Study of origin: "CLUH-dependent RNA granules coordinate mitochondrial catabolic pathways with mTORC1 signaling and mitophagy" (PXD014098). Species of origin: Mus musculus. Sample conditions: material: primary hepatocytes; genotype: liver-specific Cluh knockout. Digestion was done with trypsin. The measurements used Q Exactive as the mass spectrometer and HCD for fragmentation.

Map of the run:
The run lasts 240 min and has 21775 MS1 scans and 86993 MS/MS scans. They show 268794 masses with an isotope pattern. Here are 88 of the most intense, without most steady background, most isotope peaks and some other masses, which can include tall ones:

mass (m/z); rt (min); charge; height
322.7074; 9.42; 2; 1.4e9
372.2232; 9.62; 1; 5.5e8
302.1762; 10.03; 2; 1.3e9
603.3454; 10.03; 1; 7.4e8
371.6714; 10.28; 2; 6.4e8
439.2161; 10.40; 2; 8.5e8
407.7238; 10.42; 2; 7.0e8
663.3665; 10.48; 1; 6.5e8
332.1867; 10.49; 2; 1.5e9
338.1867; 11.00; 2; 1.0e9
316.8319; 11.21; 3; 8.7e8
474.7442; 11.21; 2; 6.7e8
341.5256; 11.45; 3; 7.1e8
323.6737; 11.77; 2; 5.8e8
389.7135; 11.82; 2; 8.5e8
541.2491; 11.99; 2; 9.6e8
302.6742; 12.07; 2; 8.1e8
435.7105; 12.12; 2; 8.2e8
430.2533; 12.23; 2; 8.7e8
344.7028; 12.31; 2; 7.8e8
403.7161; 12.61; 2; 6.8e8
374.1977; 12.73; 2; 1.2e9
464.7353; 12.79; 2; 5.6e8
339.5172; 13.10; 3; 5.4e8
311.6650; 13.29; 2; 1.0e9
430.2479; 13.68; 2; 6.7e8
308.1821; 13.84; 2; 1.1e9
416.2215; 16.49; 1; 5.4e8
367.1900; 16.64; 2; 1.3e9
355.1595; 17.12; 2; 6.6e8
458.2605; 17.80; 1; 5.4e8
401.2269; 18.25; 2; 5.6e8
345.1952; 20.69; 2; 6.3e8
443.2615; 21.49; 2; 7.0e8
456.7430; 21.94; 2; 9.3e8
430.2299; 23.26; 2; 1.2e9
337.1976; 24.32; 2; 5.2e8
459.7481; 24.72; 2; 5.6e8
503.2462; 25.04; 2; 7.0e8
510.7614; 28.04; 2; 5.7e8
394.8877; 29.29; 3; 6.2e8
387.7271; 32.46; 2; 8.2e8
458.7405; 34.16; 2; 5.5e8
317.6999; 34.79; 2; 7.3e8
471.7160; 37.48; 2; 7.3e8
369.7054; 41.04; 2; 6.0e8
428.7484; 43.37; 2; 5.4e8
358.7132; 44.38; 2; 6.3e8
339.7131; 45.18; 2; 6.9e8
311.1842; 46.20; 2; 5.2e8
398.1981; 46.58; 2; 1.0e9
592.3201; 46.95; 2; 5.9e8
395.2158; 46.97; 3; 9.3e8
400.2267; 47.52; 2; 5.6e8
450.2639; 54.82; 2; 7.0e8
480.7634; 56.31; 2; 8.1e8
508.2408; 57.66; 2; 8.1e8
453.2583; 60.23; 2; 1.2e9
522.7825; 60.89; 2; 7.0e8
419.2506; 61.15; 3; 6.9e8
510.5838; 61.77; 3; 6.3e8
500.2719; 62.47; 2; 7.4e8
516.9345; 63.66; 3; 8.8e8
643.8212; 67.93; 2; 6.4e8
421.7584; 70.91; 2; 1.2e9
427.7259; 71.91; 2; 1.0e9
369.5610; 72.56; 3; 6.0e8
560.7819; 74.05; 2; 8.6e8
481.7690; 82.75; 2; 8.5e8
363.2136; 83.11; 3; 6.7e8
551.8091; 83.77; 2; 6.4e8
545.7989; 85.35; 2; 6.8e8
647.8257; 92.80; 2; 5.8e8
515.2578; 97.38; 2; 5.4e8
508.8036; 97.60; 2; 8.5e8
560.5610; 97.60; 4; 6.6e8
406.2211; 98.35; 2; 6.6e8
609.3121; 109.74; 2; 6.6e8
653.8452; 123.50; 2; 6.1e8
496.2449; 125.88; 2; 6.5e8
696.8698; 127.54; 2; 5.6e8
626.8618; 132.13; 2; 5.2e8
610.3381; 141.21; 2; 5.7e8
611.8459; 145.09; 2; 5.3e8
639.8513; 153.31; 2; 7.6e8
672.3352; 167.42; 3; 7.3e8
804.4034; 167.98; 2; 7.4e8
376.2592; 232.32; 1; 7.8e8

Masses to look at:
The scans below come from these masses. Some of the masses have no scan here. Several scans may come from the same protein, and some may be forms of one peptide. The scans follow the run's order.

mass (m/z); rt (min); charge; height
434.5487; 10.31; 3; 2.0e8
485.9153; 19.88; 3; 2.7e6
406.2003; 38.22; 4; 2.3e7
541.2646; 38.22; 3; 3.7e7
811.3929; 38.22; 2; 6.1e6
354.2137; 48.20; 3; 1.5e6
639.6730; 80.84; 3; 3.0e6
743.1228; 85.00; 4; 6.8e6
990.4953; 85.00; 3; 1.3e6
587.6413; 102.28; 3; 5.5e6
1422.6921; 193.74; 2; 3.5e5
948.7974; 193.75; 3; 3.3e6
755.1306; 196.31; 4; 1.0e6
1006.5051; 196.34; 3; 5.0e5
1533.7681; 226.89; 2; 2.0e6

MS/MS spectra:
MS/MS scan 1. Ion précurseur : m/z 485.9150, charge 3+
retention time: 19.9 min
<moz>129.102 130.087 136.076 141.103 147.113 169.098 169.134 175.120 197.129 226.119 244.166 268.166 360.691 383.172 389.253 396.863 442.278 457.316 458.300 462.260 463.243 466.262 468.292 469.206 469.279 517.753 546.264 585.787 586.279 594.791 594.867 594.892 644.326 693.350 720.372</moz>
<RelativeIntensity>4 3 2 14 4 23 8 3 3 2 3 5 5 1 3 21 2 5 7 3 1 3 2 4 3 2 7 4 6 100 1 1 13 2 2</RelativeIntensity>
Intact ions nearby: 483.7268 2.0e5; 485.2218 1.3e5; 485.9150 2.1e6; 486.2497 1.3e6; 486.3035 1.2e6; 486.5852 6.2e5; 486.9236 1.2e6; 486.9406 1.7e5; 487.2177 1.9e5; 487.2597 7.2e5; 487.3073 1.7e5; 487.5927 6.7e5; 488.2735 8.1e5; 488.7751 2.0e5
Fragment annotation: a2 141.103; b2 169.098; int PV-CO 169.134; y1 175.120; int PV 197.129; int PGA 226.119; b3 268.166; y6++ 360.691; y11+++ 396.863; int PGAQN(deam) 469.206; y9++ 517.753; y10++ 546.264; y11-H2O++ 585.787; y11-NH3++ 586.279; y11++ 594.791; y12++ 644.326; y6 720.372
Rank 1: APVPGAQN(deam)SSQSRR
ID confidence: low
Alternatives: APVPGAQ(deam)NSSQSRR (very low)
Source protein: Stomatin-like protein 2, mitochondrial (Stoml2, Q99JB2)

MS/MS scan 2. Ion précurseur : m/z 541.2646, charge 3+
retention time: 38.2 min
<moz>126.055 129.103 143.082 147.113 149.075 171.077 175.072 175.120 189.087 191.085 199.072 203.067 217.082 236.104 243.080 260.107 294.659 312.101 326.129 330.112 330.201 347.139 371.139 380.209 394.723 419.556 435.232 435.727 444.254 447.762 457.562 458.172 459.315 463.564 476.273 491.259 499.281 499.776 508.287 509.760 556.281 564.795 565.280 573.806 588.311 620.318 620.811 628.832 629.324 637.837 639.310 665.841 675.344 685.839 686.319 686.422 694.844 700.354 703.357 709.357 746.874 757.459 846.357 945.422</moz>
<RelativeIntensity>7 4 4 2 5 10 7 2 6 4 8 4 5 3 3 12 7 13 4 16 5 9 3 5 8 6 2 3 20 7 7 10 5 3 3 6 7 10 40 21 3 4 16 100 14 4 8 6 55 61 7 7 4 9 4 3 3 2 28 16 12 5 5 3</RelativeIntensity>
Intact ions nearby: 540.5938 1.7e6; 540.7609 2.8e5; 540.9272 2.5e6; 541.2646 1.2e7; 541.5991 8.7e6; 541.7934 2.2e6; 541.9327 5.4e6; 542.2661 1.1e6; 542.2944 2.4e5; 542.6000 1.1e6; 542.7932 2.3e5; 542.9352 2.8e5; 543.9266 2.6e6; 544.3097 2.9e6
Fragment annotation: y1-H2O 129.103; y1 147.113; a2 189.087; b2-H2O 199.072; b2 217.082; int MQ 260.107; b3-H2O 330.112; y5++ 330.201; int SMQ 347.139; y6++ 394.723; y7++ 444.254; b4-H2O 458.172; y3 459.315; y8-H2O++ 499.281; y8-NH3++ 499.776; y8++ 508.287; y9++ 573.806; y10-H2O++ 628.832; y10-NH3++ 629.324; y10++ 637.837; y11-NH3++ 694.844; y11++ 703.357; y12++ 746.874
Rank 1: ESMQMQVEAERRK
ID confidence: high
Source protein: Stomatin-like protein 2, mitochondrial (Stoml2, Q99JB2)

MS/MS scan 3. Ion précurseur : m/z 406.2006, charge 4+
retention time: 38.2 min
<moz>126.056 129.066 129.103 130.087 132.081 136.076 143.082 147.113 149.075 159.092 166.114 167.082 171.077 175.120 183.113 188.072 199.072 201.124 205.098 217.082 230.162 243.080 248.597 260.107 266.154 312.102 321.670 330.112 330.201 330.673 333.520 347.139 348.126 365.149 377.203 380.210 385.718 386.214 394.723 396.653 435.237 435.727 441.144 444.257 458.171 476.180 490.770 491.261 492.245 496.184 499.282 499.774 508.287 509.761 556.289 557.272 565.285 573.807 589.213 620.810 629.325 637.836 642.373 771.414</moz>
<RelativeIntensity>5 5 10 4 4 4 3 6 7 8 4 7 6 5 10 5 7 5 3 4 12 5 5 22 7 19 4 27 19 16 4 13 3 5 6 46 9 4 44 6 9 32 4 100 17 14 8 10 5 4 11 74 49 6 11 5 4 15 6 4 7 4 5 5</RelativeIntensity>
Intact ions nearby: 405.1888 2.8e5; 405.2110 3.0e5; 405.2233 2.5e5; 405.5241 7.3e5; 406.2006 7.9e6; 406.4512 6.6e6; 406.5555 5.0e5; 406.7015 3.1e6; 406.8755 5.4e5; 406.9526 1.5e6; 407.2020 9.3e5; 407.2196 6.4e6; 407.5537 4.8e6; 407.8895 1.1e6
Same neutral mass as scan 2, at another charge and at about the same time. The peaks in common include scan 2's b2, y1, y5++, y6++, y7++, y8++, y9++ and y10++.
Fragment annotation: y1-H2O 129.103; y1-NH3 130.087; y1 147.113; b2-H2O 199.072; b2 217.082; y3++ 230.162; int MQ 260.107; b3-H2O 330.112; y5++ 330.201; int SMQ 347.139; b3 348.126; y6-H2O++ 385.718; y6-NH3++ 386.214; y6++ 394.723; y7++ 444.257; b4-H2O 458.171; b4 476.180; y8-H2O++ 499.282; y8-NH3++ 499.774; y8++ 508.287; y9++ 573.807; b5-H2O 589.213; y10-NH3++ 629.325; y10++ 637.836; y5-NH3 642.373; y6-NH3 771.414
Rank 1: ESMQMQVEAERRK
ID confidence: high
Source protein: Stomatin-like protein 2, mitochondrial (Stoml2, Q99JB2)

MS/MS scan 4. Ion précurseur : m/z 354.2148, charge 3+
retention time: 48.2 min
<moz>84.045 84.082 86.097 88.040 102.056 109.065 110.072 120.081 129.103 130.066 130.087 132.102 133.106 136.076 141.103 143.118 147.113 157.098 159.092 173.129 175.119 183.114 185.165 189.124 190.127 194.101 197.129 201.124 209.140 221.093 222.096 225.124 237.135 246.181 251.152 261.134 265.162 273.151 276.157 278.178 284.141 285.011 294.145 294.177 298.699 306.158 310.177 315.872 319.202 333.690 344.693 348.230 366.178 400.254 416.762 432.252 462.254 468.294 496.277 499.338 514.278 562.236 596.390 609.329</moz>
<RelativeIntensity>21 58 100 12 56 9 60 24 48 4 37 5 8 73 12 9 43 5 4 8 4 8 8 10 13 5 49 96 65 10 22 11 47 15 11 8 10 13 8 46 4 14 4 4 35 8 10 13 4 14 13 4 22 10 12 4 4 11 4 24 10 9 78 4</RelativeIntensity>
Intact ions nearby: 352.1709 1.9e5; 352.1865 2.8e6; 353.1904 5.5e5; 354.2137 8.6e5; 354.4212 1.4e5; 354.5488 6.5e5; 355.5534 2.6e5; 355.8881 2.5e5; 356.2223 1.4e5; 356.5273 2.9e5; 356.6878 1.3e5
Fragment annotation: immonium K-NH3 84.082; immonium L/I 86.097; a1 88.040; immonium H 110.072; y1-H2O 129.103; y1-NH3 130.087; y1 147.113; a2 201.124; y2 246.181; y7+++ 278.178; y5++ 298.699; y8+++ 315.872; y6++ 348.230; b3 366.178; y7++ 416.762; y4 499.338; y5 596.390
Rank 1: DIHVPPRVK
ID confidence: high
Source protein: Stomatin-like protein 2, mitochondrial (Stoml2, Q99JB2)

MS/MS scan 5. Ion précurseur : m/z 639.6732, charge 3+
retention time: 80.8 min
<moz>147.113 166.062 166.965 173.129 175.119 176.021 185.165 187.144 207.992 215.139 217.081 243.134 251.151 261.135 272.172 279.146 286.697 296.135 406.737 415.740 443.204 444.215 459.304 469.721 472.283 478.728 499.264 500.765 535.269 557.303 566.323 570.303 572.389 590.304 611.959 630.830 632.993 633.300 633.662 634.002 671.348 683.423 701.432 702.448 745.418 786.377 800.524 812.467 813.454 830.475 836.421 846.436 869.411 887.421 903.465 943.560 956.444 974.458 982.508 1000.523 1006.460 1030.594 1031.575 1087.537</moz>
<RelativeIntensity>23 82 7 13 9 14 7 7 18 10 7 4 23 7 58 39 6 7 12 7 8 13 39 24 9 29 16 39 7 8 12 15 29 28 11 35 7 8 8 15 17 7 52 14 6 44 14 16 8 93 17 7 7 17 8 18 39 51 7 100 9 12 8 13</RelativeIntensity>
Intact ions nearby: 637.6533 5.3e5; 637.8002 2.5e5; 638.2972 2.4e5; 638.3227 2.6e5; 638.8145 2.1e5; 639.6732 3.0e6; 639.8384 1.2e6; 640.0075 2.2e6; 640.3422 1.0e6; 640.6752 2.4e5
Fragment annotation: y1 147.113; int IE-CO 215.139; int TD 217.081; int IE 243.134; y5++ 286.697; y7-H2O++ 406.737; y7++ 415.740; b8++ 444.215; y4 459.304; y8++ 472.283; b9-H2O++ 478.728; b4 499.264; b10-H2O++ 535.269; y10++ 566.323; b5 570.303; y5 572.389; precursor-NH3+++ 634.002; b6 671.348; y6-H2O 683.423; y6 701.432; b7 786.377; y7-H2O 812.467; y7-NH3 813.454; y7 830.475; b15++ 836.421; b8-H2O 869.411; b8 887.421; y8 943.560; b9-H2O 956.444; b9 974.458; y9 1030.594; b10 1087.537
Rank 1: RDVQATDTSIEELGRVK
ID confidence: high
Source protein: Stomatin-like protein 2, mitochondrial (Stoml2, Q99JB2)

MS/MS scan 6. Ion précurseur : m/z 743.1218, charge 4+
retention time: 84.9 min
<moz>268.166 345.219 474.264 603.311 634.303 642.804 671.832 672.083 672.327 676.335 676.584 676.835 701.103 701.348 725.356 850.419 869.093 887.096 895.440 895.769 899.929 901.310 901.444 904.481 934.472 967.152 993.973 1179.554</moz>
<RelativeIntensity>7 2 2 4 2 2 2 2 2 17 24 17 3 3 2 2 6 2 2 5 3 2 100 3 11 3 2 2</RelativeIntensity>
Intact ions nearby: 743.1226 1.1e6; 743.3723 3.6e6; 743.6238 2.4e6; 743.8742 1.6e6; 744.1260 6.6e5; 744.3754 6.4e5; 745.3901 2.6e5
Fragment annotation: b3 268.166; y3 345.219; y4 474.264; y5 603.311; y25++++ 676.335; y25++++ isotope 676.584; y25++++ 2nd isotope 676.835; y26++++ 701.103; y13-NH3++ 701.348; y24+++ 869.093; y25+++ 901.444; y8 904.481; y26+++ 934.472
Rank 1: APVPGAQNSSQSRRDVQATDTSIEELGR
ID confidence: fairly high
Source protein: Stomatin-like protein 2, mitochondrial (Stoml2, Q99JB2)

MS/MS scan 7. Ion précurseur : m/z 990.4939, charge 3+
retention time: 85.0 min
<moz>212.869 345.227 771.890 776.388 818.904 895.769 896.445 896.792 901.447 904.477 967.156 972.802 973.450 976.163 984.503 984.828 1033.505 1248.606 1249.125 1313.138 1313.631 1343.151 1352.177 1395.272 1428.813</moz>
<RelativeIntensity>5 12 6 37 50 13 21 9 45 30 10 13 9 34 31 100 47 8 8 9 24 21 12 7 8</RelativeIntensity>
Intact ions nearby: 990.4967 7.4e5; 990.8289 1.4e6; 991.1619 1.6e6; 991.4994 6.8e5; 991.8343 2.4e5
Same neutral mass as scan 6, at another charge and at about the same time. Recurring here: that scan's y3, y8 and y25+++.
Fragment annotation: y3 345.227; b15++ 776.388; y25+++ 901.447; y8 904.477; precursor-H2O+++ 984.503; precursor-NH3+++ 984.828; b20++ 1033.505; b24++ 1248.606; b25++ 1313.138; b25++ isotope 1313.631; y25-NH3++ 1343.151
Rank 1: APVPGAQNSSQSRRDVQATDTSIEELGR
ID confidence: low
Source protein: Stomatin-like protein 2, mitochondrial (Stoml2, Q99JB2), if the peptide is right

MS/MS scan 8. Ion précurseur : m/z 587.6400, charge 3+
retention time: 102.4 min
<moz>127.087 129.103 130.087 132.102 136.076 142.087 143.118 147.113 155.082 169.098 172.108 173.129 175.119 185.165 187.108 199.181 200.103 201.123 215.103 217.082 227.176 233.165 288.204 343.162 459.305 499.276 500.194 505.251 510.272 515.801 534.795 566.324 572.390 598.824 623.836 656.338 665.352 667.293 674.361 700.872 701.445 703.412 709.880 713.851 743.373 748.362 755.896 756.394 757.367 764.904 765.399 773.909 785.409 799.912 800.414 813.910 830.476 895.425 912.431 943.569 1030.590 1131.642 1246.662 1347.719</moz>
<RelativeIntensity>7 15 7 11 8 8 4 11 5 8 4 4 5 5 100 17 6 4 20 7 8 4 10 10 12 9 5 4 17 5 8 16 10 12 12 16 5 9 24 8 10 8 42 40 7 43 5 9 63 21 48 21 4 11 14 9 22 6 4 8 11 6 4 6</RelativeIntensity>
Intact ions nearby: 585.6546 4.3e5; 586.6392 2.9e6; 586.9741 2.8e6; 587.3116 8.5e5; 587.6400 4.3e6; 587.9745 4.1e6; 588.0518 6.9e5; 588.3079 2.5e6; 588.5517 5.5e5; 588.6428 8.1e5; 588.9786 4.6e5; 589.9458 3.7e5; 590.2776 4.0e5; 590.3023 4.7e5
Against scan 5, this peptide measures about 156.10 Da lighter. Recurring here: that scan's y1, y4, y5, y7, y9 and y10++. Shifted by that mass: scan 5's b4 to 343.162 (b3 here).
Fragment annotation: y1-H2O 129.103; y1-NH3 130.087; y1 147.113; int QA-CO 172.108; int SI-CO 173.129; a2 187.108; int QA 200.103; int SI 201.123; b2 215.103; int TD 217.082; b3 343.162; y4 459.305; y9++ 515.801; y10++ 566.324; y5 572.390; y11++ 623.836; y12-H2O++ 665.352; y12++ 674.361; y13-H2O++ 700.872; y13++ 709.880; y14-H2O++ 764.904; y14-NH3++ 765.399; y14++ 773.909; y7 830.476; y9 1030.590; y10 1131.642; y11 1246.662; y12 1347.719
Rank 1: DVQATDTSIEELGRVK
ID confidence: high
Source protein: Stomatin-like protein 2, mitochondrial (Stoml2, Q99JB2)

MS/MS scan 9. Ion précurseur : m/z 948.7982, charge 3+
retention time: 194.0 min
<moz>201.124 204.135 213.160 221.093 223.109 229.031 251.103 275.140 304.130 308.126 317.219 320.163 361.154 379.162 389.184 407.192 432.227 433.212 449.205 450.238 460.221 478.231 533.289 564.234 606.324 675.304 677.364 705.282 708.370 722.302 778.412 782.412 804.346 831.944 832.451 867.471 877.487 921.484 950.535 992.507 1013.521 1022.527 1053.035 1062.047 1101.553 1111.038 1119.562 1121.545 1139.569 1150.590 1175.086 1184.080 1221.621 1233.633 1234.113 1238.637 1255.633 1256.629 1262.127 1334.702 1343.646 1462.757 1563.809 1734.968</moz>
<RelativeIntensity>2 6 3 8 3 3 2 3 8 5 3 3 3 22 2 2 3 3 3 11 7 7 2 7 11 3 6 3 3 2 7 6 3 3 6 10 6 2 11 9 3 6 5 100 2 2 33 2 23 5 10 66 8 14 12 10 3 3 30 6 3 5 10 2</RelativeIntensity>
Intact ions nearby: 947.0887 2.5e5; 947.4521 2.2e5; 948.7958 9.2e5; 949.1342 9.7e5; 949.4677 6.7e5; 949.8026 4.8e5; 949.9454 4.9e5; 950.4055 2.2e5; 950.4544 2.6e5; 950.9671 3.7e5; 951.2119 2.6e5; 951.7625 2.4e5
Fragment annotation: int VT 201.124; y2 204.135; int YG 221.093; int SY-CO 223.109; int SY 251.103; b3-H2O 304.130; int SYG 308.126; y3 317.219; int YGV 320.163; b4-H2O 361.154; b4 379.162; int SYGV 407.192; int YGVE 449.205; a5 450.238; b5-H2O 460.221; b5 478.231; y5 533.289; b7 722.302; y14++ 782.412; y15++ 831.944; y15++ isotope 832.451; y16++ 867.471; y8 921.484; y18++ 1013.521; y9 1022.527; y19-H2O++ 1053.035; y19++ 1062.047; y20-NH3++ 1111.038; y20++ 1119.562; y10 1150.590; y21-H2O++ 1175.086; y21++ 1184.080; y11 1221.621; y22++ 1233.633; y23++ 1262.127; y12 1334.702; y24++ 1343.646; y13 1462.757; y14 1563.809
Rank 1: ASYGVEDPEYAVTQLAQTTMRSELGK
ID confidence: high
Source protein: Stomatin-like protein 2, mitochondrial (Stoml2, Q99JB2)

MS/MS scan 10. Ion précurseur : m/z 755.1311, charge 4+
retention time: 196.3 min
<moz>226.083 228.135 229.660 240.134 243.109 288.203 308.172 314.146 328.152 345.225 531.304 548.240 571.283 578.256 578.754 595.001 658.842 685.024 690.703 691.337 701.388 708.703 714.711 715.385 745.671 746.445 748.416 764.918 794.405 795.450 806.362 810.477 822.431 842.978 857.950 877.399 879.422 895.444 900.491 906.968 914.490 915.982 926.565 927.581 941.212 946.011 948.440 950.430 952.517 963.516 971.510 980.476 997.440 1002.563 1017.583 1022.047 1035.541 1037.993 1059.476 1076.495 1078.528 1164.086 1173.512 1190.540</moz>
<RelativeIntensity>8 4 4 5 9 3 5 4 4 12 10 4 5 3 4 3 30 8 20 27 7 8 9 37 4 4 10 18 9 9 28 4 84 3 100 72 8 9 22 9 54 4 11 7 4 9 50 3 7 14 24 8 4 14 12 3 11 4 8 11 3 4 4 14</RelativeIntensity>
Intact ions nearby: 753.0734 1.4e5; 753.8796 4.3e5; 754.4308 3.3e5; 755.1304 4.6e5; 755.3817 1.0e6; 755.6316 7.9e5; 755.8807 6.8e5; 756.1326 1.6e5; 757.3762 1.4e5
Fragment annotation: int LN 228.135; int NQ 243.109; y2 288.203; int NQA 314.146; y3 345.225; y4 531.304; b11++ 658.842; b18+++ 690.703; y5 691.337; b12++ 715.385; b13++ 764.918; y6 806.362; b14++ 822.431; b15++ 857.950; y7 877.399; b16++ 914.490; y8 948.440; b17++ 971.510; b18++ 1035.541; y9-NH3 1059.476; y9 1076.495; b21++ 1164.086; y10-NH3 1173.512; y10 1190.540
Rank 1: VFRERESLNANIVDAINQAADC(cam)WGIR
ID confidence: high
Source protein: Stomatin-like protein 2, mitochondrial (Stoml2, Q99JB2)

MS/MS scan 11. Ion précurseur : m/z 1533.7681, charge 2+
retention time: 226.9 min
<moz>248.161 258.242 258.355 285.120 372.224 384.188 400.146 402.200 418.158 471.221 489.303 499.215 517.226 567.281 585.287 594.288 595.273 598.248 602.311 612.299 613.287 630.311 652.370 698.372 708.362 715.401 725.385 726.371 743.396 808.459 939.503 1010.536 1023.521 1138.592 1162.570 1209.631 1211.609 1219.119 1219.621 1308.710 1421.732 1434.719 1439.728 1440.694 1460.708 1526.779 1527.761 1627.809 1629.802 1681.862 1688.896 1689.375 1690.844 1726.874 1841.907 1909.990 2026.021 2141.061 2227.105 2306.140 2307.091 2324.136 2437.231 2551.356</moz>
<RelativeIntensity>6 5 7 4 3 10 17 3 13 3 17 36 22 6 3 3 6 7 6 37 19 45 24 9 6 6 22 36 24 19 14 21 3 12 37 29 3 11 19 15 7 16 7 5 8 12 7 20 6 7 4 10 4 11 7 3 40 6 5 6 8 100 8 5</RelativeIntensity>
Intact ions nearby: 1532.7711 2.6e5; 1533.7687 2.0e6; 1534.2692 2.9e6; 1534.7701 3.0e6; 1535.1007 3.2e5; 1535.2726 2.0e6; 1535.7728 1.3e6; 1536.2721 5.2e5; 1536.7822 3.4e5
Fragment annotation: y2 248.161; b4-H2O 400.146; int SNTV 402.200; b4 418.158; y5 489.303; b5-H2O 499.215; b5 517.226; int PSNPSD 598.248; b6-H2O 612.299; b6-NH3 613.287; b6 630.311; y6 652.370; a7 715.401; b7-H2O 725.385; b7-NH3 726.371; b7 743.396; y8 808.459; y9 939.503; y10 1010.536; b10-H2O 1023.521; b11 1138.592; y23++ 1162.570; y12 1209.631; y24++ 1219.119; y24++ isotope 1219.621; y13 1308.710; y14-H2O 1421.732; b14 1439.728; y15 1526.779; b16 1627.809; y17 1726.874; y18 1841.907; y20 2026.021; y22 2227.105; y23-H2O 2306.140; y23-NH3 2307.091; y23 2324.136; y24 2437.231
Rank 1: DSNTVLLPSNPSDVTSMVAQAMGVYGALTK
ID confidence: high
Source protein: Stomatin-like protein 2, mitochondrial (Stoml2, Q99JB2)

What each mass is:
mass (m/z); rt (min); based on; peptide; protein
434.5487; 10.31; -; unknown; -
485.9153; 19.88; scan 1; APVPGAQN(deam)SSQSRR (site uncertain); Stoml2
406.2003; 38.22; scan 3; ESMQMQVEAERRK; Stoml2
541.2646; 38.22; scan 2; ESMQMQVEAERRK; Stoml2
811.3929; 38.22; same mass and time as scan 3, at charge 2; ESMQMQVEAERRK; Stoml2
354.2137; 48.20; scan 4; DIHVPPRVK; Stoml2
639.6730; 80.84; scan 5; RDVQATDTSIEELGRVK; Stoml2
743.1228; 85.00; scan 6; APVPGAQNSSQSRRDVQATDTSIEELGR; Stoml2
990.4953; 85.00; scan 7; APVPGAQNSSQSRRDVQATDTSIEELGR (uncertain); Stoml2, if the peptide is right
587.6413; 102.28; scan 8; DVQATDTSIEELGRVK; Stoml2
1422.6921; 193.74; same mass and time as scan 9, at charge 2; ASYGVEDPEYAVTQLAQTTMRSELGK; Stoml2
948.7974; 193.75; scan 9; ASYGVEDPEYAVTQLAQTTMRSELGK; Stoml2
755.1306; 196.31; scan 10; VFRERESLNANIVDAINQAADC(cam)WGIR; Stoml2
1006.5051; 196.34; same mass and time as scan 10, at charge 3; VFRERESLNANIVDAINQAADC(cam)WGIR; Stoml2
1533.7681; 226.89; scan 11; DSNTVLLPSNPSDVTSMVAQAMGVYGALTK; Stoml2

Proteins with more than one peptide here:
- Scans 1, 2, 3, 4, 5, 6, 8, 9, 10 and 11: 9 peptides of Stomatin-like protein 2, mitochondrial (Stoml2, Q99JB2). These scans cover residues 115-140, 146-171, 179-200 and 292-351 of its 353 residues. Scan 7 may belong here too.